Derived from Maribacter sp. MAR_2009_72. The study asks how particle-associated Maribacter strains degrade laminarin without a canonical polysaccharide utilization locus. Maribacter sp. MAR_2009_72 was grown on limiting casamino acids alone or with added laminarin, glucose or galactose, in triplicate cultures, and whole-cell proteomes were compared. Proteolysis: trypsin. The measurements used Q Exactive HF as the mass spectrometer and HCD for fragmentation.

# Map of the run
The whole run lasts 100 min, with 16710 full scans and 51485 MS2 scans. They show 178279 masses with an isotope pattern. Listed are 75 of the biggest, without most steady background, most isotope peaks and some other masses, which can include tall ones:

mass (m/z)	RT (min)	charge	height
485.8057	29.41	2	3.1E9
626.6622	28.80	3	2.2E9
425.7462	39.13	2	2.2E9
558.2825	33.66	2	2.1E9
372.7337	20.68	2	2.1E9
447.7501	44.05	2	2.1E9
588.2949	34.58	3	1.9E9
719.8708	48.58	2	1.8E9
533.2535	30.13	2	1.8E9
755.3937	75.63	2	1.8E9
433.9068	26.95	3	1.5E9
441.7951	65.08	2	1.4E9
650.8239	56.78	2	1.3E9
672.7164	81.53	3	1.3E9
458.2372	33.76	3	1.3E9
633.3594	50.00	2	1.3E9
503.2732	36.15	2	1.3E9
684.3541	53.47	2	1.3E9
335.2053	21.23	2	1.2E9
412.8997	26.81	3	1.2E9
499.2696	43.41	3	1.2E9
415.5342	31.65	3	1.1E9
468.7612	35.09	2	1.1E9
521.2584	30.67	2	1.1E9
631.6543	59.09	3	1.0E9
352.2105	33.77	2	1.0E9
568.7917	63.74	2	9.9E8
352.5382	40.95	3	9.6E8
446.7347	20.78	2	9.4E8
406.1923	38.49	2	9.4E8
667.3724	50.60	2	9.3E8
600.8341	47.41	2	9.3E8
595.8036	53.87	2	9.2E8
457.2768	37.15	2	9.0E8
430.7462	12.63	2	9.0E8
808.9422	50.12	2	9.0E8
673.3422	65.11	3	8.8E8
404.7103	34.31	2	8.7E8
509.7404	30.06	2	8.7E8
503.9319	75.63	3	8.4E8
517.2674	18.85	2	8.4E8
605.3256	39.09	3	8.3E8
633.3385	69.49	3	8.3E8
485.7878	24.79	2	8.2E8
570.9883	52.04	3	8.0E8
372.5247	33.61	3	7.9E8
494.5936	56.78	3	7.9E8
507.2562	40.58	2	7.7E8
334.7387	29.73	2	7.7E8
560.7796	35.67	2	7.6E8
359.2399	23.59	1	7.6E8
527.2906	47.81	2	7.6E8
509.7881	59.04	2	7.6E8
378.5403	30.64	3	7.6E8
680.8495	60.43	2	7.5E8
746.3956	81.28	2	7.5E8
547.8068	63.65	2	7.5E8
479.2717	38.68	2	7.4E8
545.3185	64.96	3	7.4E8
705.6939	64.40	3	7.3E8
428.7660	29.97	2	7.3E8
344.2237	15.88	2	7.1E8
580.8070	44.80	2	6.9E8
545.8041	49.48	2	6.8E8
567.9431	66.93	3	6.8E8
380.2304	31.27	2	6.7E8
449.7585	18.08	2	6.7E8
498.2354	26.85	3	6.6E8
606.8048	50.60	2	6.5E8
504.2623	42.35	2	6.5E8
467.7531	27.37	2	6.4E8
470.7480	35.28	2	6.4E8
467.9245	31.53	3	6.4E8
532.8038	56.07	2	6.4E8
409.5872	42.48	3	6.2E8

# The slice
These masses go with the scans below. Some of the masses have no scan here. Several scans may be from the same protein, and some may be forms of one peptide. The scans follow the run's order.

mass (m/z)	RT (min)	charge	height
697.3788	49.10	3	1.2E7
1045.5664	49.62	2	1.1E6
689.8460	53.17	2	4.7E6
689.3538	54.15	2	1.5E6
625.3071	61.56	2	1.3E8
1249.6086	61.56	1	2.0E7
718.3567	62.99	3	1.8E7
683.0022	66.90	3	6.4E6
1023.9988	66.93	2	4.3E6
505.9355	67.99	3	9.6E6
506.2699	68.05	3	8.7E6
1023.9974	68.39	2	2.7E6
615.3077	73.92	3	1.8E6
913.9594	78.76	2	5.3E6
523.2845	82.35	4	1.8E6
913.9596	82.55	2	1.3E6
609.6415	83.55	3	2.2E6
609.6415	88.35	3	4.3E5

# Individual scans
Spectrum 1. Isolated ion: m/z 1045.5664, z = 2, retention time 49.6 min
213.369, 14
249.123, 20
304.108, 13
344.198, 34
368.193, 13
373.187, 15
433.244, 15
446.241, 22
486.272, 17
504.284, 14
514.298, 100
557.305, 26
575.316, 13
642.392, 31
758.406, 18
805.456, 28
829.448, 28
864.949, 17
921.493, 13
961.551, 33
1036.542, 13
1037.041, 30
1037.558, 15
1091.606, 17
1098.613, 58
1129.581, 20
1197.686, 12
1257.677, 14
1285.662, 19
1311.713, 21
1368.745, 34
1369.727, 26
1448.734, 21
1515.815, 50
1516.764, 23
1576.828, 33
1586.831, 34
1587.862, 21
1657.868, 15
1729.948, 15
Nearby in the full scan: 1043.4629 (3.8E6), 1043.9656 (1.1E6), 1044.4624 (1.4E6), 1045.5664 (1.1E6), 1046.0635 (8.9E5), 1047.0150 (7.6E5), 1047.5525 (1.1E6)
First choice: FTIAAAFGNVHGVYKPGNVK (prob. 0.99)
From: Fructose-bisphosphate aldolase (SAMN05192540_0321, A0A1H4JG17, Maribacter dokdonensis)
Assigned peaks:
ion	m/z
b2	249.123
b3-H2O	344.198
int PGNV	368.193
b4	433.244
int YKPG	446.241
b5-H2O	486.272
b5	504.284
y5	514.298
b6-H2O	557.305
b6	575.316
y6	642.392
y14²⁺	758.406
y7	805.456
y16²⁺	829.448
y17²⁺	864.949
y18²⁺	921.493
y9	961.551
precursor-H2O²⁺	1036.542
precursor-NH3²⁺	1037.041
y10	1098.613
b11	1129.581
y11	1197.686
a13	1257.677
b13	1285.662
y12	1311.713
y13	1368.745
b14	1448.734
y14	1515.815
b15	1576.828
y15	1586.831
y16	1657.868

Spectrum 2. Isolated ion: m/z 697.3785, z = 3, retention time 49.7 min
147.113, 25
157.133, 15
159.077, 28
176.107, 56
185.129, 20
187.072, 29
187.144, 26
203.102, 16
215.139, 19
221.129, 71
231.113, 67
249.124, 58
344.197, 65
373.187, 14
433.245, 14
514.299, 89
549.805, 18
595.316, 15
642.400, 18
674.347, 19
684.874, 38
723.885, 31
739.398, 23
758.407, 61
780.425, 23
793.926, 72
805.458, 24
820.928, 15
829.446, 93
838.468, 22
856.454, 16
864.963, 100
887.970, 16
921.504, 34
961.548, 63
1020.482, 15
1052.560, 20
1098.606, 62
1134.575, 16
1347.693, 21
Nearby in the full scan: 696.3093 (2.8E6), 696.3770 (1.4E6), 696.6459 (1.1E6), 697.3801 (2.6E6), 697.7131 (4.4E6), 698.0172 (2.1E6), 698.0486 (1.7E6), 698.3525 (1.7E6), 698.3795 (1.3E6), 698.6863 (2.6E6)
The same neutral mass as scan 1, at another charge and at about the same time. Recurring here: that scan's y6, y7, y9, y10, y14²⁺, y16²⁺, y17²⁺ and y18²⁺.
First choice: FTIAAAFGNVHGVYKPGNVK (prob. 0.99)
From: Fructose-bisphosphate aldolase (SAMN05192540_0321, A0A1H4JG17, Maribacter dokdonensis)
Assigned peaks:
ion	m/z
y1	147.113
int IA-CO	157.133
int IA	185.129
int TI-CO	187.144
int TI	215.139
a2	221.129
b2-H2O	231.113
b2	249.124
b3-H2O	344.197
b4	433.245
y5	514.299
y10²⁺	549.805
y6	642.400
y13²⁺	684.874
y14²⁺	758.407
y15²⁺	793.926
y7	805.458
y16-NH3²⁺	820.928
y16²⁺	829.446
y17-NH3²⁺	856.454
y17²⁺	864.963
y18²⁺	921.504
y9	961.548
y10	1098.606

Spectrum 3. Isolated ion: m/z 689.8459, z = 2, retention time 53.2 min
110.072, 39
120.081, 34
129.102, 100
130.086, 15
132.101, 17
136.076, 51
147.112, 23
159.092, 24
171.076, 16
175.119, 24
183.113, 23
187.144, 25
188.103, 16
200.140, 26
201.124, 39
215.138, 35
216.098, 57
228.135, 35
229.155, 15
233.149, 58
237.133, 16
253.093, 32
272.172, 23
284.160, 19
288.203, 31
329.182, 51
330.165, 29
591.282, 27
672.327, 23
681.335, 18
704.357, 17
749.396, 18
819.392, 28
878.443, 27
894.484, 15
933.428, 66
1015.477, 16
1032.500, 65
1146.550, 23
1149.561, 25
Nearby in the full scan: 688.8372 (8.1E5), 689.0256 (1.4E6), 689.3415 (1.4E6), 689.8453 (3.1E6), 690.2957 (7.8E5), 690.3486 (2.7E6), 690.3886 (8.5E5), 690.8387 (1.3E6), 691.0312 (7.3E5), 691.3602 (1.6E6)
First choice: KAFEDLN[Deamidated]NVNTL (prob. 0.90); alternatively KAEFDLN[Deamidated]NVNTL (prob. 0.05)
These differ by one swap of neighbours.
From: Fructose-bisphosphate aldolase (SAMN05192540_0321, A0A1H4JG17, Maribacter dokdonensis)
Assigned peaks under the best match:
ion	m/z
immonium F	120.081
y1	132.101
b2-NH3	183.113
int NT-CO	188.103
b2	200.140
y2-H2O	215.138
int NT	216.098
y2	233.149
y3-H2O	329.182
y3-NH3	330.165
b5	591.282
precursor-NH3²⁺	681.335
b6	704.357
b7	819.392
b8	933.428
b9-NH3	1015.477
b9	1032.500
b10	1146.550

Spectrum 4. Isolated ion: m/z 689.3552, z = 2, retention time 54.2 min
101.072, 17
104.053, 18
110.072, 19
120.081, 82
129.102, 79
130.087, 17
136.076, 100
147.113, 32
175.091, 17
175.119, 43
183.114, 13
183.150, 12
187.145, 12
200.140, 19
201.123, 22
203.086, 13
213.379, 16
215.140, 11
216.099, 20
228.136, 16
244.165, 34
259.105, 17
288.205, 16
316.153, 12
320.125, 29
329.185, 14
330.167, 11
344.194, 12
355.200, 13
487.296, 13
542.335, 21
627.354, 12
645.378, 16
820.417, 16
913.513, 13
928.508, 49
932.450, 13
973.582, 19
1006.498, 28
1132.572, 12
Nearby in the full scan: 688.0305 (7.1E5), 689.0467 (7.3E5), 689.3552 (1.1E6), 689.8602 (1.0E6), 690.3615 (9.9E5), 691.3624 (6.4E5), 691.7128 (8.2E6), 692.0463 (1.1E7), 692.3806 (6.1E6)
First choice: KAFEDLNNVNTL (prob. 0.60)
From: Fructose-bisphosphate aldolase (SAMN05192540_0321, A0A1H4JG17, Maribacter dokdonensis), if the peptide is right
Assigned peaks:
ion	m/z
immonium F	120.081
b2-NH3	183.114
b2	200.140
y2-H2O	215.140
y3-H2O	329.185
y3-NH3	330.167
b8	932.450

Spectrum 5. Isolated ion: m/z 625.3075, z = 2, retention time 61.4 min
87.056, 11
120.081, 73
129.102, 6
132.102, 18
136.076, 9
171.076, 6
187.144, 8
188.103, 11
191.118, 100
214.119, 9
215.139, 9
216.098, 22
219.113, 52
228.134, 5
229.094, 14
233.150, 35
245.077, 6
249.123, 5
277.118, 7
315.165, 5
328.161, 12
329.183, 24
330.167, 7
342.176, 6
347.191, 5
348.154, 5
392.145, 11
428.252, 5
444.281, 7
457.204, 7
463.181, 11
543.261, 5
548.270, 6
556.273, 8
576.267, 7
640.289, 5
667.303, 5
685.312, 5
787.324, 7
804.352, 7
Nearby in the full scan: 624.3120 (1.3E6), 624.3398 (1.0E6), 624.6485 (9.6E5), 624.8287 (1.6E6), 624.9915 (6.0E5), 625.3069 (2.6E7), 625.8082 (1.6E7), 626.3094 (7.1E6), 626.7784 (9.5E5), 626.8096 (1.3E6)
Relative to scan 3, the neutral mass is about 129.08 Da lighter. Shared peaks include that scan's y1 and y2. Moved by the same mass: that scan's b8 to 804.352 (b7 here).
First choice: AFEDLNNVNTL (prob. 0.99)
From: Fructose-bisphosphate aldolase (SAMN05192540_0321, A0A1H4JG17, Maribacter dokdonensis)
Assigned peaks:
ion	m/z
immonium N	87.056
immonium F	120.081
y1	132.102
int NT-CO	188.103
a2	191.118
int NV	214.119
y2-H2O	215.139
int NT	216.098
b2	219.113
int LN	228.134
int NN	229.094
y2	233.150
int ED	245.077
int FE-CO	249.123
int FE	277.118
int VNT	315.165
int NNV	328.161
y3-H2O	329.183
y3-NH3	330.167
int LNN	342.176
y3	347.191
b3	348.154
int FED	392.145
y4-H2O	428.252
int DLNN	457.204
b4	463.181
a5	548.270
b5	576.267
b7-NH3	787.324
b7	804.352

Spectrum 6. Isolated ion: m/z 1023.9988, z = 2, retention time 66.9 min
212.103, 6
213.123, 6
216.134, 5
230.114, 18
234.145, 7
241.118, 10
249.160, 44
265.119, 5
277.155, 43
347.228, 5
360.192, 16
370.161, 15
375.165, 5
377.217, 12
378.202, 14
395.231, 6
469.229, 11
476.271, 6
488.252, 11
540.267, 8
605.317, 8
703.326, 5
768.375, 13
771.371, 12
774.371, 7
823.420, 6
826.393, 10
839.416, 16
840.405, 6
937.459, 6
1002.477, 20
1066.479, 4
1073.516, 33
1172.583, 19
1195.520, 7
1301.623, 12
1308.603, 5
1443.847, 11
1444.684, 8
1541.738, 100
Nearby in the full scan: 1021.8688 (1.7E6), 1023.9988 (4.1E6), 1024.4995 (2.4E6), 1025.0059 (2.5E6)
First choice: LYTQPE[Methyl]EVAYAYEELSK (prob. 0.85)
From: Fructose-bisphosphate aldolase (SAMN05192540_0321, A0A1H4JG17, Maribacter dokdonensis)
Assigned peaks:
ion	m/z
int TQ-H2O	212.103
int PE[Methyl]-CO	213.123
y2-H2O	216.134
int TQ	230.114
y2	234.145
int PE[Methyl]	241.118
a2	249.160
int YT	265.119
b2	277.155
y3	347.228
b3-H2O	360.192
int PE[Methyl]E	370.161
b3	378.202
int PE[Methyl]EV	469.229
y4	476.271
b4-H2O	488.252
int PE[Methyl]EVA	540.267
y5	605.317
int PE[Methyl]EVAY	703.326
y6	768.375
y13²⁺	771.371
y14-H2O²⁺	826.393
y7	839.416
y8	1002.477
y9	1073.516
y10	1172.583
y11	1301.623
y12	1444.684
y13	1541.738

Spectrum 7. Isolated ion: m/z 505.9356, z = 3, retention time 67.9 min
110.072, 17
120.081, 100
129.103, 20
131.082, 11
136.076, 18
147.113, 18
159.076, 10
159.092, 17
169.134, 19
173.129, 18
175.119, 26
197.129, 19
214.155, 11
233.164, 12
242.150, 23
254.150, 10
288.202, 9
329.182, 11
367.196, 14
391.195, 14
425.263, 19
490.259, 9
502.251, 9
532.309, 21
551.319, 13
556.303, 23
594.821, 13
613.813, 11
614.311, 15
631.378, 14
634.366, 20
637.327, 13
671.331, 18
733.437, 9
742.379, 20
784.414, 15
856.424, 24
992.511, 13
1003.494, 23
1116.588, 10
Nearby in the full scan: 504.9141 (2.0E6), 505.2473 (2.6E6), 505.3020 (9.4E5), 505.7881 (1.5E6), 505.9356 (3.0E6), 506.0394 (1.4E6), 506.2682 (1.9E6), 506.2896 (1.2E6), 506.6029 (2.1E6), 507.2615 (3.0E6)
First choice: ASLQLFNWMHLR (prob. 0.99)
Assigned peaks:
ion	m/z
immonium H	110.072
immonium F	120.081
a2	131.082
b2	159.076
immonium W	159.092
y1	175.119
int LQ-CO	214.155
int LQ	242.150
b3-H2O	254.150
y2	288.202
int SLQ	329.182
y3	425.263
y7²⁺	502.251
y4	556.303
y9-NH3²⁺	614.311
y5	742.379
y6	856.424
y7	1003.494
y8	1116.588

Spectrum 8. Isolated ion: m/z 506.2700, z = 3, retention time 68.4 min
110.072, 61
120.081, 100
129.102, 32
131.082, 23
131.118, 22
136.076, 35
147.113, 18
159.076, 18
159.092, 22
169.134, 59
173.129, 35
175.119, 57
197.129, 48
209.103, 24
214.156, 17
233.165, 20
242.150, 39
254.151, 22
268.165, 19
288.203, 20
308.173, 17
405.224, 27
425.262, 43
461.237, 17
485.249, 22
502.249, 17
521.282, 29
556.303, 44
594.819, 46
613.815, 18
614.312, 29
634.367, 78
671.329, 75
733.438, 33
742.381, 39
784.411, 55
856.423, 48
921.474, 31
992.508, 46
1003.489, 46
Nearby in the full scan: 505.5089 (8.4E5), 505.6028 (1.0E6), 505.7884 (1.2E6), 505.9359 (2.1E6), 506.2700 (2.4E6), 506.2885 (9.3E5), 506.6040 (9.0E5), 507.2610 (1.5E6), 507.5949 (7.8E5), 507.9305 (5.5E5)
First choice: ASLQLFNWMHLR via the M+1 peak (prob. 0.99)
Assigned peaks:
ion	m/z
immonium H	110.072
immonium F	120.081
a2	131.082
b2	159.076
immonium W	159.092
y1	175.119
int LQ-CO	214.156
int LQ	242.150
b3-H2O	254.151
y2	288.203
y3	425.262
y7²⁺	502.249
y4	556.303
y9-NH3²⁺	614.312
y5	742.381
y6	856.423
y7	1003.489

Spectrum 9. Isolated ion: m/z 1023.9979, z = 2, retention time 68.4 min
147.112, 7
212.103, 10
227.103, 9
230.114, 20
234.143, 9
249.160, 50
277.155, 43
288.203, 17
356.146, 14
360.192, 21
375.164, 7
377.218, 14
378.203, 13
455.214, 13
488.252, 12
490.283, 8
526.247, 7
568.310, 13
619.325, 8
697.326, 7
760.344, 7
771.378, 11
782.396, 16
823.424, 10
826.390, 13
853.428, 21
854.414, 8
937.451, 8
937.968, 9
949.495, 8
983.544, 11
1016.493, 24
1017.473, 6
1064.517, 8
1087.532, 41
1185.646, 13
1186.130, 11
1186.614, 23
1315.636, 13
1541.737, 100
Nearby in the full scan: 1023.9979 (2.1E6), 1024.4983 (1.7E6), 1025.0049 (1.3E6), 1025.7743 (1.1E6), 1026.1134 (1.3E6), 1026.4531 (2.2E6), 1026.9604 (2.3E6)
Same precursor as scan 6. A modification may sit on another residue here, which would move the fragments between the two sites. The peaks in common include scan 6's b2, b3, y2, y13 and y13²⁺.
First choice: LYTQPEEVAYAYEE[Methyl]LSK (prob. 0.80); alternatively LYTQPEEVAYAYE[Methyl]ELSK (prob. 0.05)
The site of the modification is ambiguous.
From: Fructose-bisphosphate aldolase (SAMN05192540_0321, A0A1H4JG17, Maribacter dokdonensis)
Assigned peaks under the best match:
ion	m/z
y1	147.112
int TQ-H2O	212.103
int PE	227.103
int TQ	230.114
y2	234.143
a2	249.160
b2	277.155
int PEE	356.146
b3-H2O	360.192
b3	378.203
int PEEV	455.214
b4-H2O	488.252
y4	490.283
int PEEVA	526.247
y5	619.325
y13²⁺	771.378
y6	782.396
y14-H2O²⁺	826.390
y7	853.428
y8	1016.493
y9	1087.532
y10	1186.614
y11	1315.636
y13	1541.737

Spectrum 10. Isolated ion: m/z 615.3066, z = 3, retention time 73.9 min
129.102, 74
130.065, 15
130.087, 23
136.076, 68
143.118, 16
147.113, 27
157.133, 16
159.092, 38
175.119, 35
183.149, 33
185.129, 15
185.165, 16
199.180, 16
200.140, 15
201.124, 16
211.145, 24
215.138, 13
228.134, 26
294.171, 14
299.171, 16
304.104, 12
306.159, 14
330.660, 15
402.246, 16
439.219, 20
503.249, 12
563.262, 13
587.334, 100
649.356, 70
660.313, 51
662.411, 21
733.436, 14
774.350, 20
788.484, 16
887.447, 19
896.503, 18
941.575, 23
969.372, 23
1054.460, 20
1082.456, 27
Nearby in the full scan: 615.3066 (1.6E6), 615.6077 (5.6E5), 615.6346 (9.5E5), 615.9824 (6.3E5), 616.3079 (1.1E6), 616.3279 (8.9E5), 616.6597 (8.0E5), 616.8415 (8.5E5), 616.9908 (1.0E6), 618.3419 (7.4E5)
First choice: M[Oxidation]NIDTDLQYAFLAGVR via the M+1 peak (prob. 0.70); alternatively M[Oxidation]N[Deamidated]IDTDLQYAFLAGVR (prob. 0.05)
The extra dalton could be deamidation or an isotope peak.
From: Fructose-bisphosphate aldolase (SAMN05192540_0321, A0A1H4JG17, Maribacter dokdonensis), if the peptide is right
Assigned peaks under the best match:
ion	m/z
immonium Y	136.076
y1	175.119
y4	402.246
y6	662.411
y7	733.436
y8	896.503

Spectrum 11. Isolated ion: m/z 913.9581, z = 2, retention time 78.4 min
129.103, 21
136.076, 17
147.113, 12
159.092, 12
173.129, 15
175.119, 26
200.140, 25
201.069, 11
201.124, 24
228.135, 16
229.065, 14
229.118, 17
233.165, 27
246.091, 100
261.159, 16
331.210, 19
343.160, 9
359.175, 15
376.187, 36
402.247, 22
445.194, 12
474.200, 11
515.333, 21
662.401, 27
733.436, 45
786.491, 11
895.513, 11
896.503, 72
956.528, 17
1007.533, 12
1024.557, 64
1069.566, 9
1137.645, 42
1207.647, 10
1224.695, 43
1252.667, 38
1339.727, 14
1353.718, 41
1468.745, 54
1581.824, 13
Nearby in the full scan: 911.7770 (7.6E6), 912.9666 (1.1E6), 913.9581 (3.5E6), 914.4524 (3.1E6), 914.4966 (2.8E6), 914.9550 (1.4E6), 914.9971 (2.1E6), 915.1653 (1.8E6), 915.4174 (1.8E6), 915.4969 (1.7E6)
First choice: MNIDTDLQYAFLAGVR (prob. 0.99)
From: Fructose-bisphosphate aldolase (SAMN05192540_0321, A0A1H4JG17, Maribacter dokdonensis)
Assigned peaks:
ion	m/z
immonium Y	136.076
y1	175.119
int NI-CO	200.140
int ID-CO	201.124
int NI	228.135
b2-NH3	229.065
int ID	229.118
int FL-CO	233.165
b2	246.091
int FL	261.159
y3	331.210
int NID	343.160
b3	359.175
y4	402.247
int IDTD	445.194
b4	474.200
y5	515.333
y6	662.401
y7	733.436
y8	896.503
y9-NH3	1007.533
y9	1024.557
y10	1137.645
y11	1252.667
y12	1353.718
y13	1468.745
y14	1581.824

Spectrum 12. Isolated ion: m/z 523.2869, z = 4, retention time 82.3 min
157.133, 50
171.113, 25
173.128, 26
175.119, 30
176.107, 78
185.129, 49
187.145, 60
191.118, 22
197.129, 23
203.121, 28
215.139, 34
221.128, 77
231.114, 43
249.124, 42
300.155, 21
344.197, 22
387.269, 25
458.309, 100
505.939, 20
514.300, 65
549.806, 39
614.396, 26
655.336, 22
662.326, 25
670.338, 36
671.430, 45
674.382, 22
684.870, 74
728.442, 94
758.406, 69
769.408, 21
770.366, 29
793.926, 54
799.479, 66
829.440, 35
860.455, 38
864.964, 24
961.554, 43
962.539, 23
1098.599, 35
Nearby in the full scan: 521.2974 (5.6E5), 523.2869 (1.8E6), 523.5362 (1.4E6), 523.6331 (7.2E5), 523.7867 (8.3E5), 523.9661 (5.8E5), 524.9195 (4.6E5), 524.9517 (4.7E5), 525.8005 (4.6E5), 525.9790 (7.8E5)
Same neutral mass as scan 1, at another charge, but 33 min later. Recurring here: that scan's b2, y5, y9, y10, y14²⁺, y16²⁺ and y17²⁺.
First choice: FTIAAAFGNVHGVYKPGNVK (prob. 0.90)
From: Fructose-bisphosphate aldolase (SAMN05192540_0321, A0A1H4JG17, Maribacter dokdonensis)
Assigned peaks:
ion	m/z
a2	221.128
b2-H2O	231.114
b2	249.124
b3-H2O	344.197
y14³⁺	505.939
y5	514.300
y10²⁺	549.806
y13²⁺	684.870
y14²⁺	758.406
y15²⁺	793.926
y16²⁺	829.440
y17²⁺	864.964
y9	961.554
y10	1098.599

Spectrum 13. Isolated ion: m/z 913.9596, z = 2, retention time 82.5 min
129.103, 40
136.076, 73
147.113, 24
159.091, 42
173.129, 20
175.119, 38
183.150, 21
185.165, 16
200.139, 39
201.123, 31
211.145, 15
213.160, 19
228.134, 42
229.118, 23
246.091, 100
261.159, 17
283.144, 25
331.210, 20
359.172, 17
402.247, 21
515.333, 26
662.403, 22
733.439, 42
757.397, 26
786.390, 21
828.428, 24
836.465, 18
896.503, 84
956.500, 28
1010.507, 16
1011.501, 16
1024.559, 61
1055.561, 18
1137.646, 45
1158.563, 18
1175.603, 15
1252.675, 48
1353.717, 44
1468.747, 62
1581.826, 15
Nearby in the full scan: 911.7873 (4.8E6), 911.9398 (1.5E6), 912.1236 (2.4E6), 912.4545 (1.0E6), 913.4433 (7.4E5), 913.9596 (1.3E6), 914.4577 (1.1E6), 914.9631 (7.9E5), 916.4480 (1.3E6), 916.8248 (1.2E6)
The same precursor as scan 11, but 4 min later. Recurring here: scan 11's y7, y8, y9, y10, y11, y12, y13 and y14.
First choice: MNIDTDLQYAFLAGVR (prob. 0.99)
From: Fructose-bisphosphate aldolase (SAMN05192540_0321, A0A1H4JG17, Maribacter dokdonensis)
Assigned peaks:
ion	m/z
immonium Y	136.076
y1	175.119
int NI-CO	200.139
int ID-CO	201.123
int NI	228.134
int ID	229.118
b2	246.091
int FL	261.159
y3	331.210
b3	359.172
y4	402.247
y5	515.333
y6	662.403
y7	733.439
y8	896.503
y9	1024.559
y10	1137.646
y11	1252.675
y12	1353.717
y13	1468.747
y14	1581.826

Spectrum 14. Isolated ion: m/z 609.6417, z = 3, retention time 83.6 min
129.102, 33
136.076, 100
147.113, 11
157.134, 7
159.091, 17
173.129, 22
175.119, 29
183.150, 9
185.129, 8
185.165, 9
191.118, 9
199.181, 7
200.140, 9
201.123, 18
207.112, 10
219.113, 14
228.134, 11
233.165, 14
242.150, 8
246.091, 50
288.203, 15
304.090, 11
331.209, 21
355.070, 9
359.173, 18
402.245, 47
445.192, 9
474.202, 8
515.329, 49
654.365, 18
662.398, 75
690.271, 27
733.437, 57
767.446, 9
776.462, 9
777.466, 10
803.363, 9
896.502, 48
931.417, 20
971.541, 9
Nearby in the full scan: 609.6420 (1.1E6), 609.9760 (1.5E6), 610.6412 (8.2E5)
Same neutral mass as scan 13, at another charge. Shared peaks include scan 13's b3, y1, y3, y4, y5, y6, y7 and y8.
First choice: MNIDTDLQYAFLAGVR (prob. 0.99)
From: Fructose-bisphosphate aldolase (SAMN05192540_0321, A0A1H4JG17, Maribacter dokdonensis)
Assigned peaks:
ion	m/z
immonium Y	136.076
int LA-CO	157.134
y1	175.119
int LA	185.129
int AF-CO	191.118
int NI-CO	200.140
int AF	219.113
int NI	228.134
int LQ	242.150
b2	246.091
y3	331.209
b3	359.173
y4	402.245
int IDTD	445.192
b4	474.202
y5	515.329
y6	662.398
b6	690.271
y7	733.437
b7	803.363
y8	896.502
b8	931.417

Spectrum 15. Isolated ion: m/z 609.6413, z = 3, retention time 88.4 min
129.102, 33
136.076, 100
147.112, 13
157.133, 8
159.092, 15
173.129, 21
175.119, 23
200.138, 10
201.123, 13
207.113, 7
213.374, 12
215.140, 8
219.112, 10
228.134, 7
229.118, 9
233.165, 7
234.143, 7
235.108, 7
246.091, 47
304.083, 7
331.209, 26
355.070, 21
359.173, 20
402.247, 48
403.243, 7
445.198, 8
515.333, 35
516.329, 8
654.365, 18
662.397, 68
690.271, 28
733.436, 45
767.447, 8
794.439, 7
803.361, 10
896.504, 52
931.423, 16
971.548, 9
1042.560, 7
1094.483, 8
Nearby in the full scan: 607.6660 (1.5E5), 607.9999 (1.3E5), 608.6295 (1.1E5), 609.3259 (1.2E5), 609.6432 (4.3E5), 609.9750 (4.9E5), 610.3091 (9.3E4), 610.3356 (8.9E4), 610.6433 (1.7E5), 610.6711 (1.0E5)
The same neutral mass as scan 11, in a different charge state, but 10 min later. Recurring here: scan 11's b3, y1, y3, y4, y5, y6, y7 and y8.
First choice: MNIDTDLQYAFLAGVR (prob. 0.99)
From: Fructose-bisphosphate aldolase (SAMN05192540_0321, A0A1H4JG17, Maribacter dokdonensis)
Assigned peaks:
ion	m/z
immonium Y	136.076
y1	175.119
int NI-CO	200.138
int ID-CO	201.123
int YA-CO	207.113
int AF	219.112
int NI	228.134
int ID	229.118
int YA	235.108
b2	246.091
y3	331.209
b3	359.173
y4	402.247
y5	515.333
y6	662.397
b6	690.271
y7	733.436
b7	803.361
y8	896.504
b8	931.423
b9	1094.483

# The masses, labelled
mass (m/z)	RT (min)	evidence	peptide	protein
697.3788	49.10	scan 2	FTIAAAFGNVHGVYKPGNVK	Fructose-bisphosphate aldolase (A0A1H4JG17)
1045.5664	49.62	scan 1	FTIAAAFGNVHGVYKPGNVK	Fructose-bisphosphate aldolase (A0A1H4JG17)
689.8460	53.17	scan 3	KAFEDLN[Deamidated]NVNTL	Fructose-bisphosphate aldolase (A0A1H4JG17)
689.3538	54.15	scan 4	KAFEDLNNVNTL (uncertain)	Fructose-bisphosphate aldolase (A0A1H4JG17), if the peptide is right
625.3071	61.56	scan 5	AFEDLNNVNTL	Fructose-bisphosphate aldolase (A0A1H4JG17)
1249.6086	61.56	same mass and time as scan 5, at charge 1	AFEDLNNVNTL	Fructose-bisphosphate aldolase (A0A1H4JG17)
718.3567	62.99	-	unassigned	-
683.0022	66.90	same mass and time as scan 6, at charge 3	LYTQPE[Methyl]EVAYAYEELSK	Fructose-bisphosphate aldolase (A0A1H4JG17)
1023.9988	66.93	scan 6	LYTQPE[Methyl]EVAYAYEELSK	Fructose-bisphosphate aldolase (A0A1H4JG17)
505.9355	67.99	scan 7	ASLQLFNWMHLR	-
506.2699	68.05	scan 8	ASLQLFNWMHLR via the M+1 peak	-
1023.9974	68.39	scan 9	LYTQPEEVAYAYEE[Methyl]LSK (site uncertain)	Fructose-bisphosphate aldolase (A0A1H4JG17)
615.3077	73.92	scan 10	M[Oxidation]NIDTDLQYAFLAGVR via the M+1 peak (uncertain)	Fructose-bisphosphate aldolase (A0A1H4JG17), if the peptide is right
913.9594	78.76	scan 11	MNIDTDLQYAFLAGVR	Fructose-bisphosphate aldolase (A0A1H4JG17)
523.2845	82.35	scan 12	FTIAAAFGNVHGVYKPGNVK	Fructose-bisphosphate aldolase (A0A1H4JG17)
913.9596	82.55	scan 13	MNIDTDLQYAFLAGVR	Fructose-bisphosphate aldolase (A0A1H4JG17)
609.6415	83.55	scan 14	MNIDTDLQYAFLAGVR	Fructose-bisphosphate aldolase (A0A1H4JG17)
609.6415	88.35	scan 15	MNIDTDLQYAFLAGVR	Fructose-bisphosphate aldolase (A0A1H4JG17)

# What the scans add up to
- Scans 1, 2, 3, 5, 6, 9, 11, 12, 13, 14 and 15: 5 peptides of Fructose-bisphosphate aldolase (SAMN05192540_0321, A0A1H4JG17, Maribacter dokdonensis). These scans cover residues 192-208, 213-232, 282-297 and 344-355 of its 355 residues. Scans 4 and 10 may belong here too.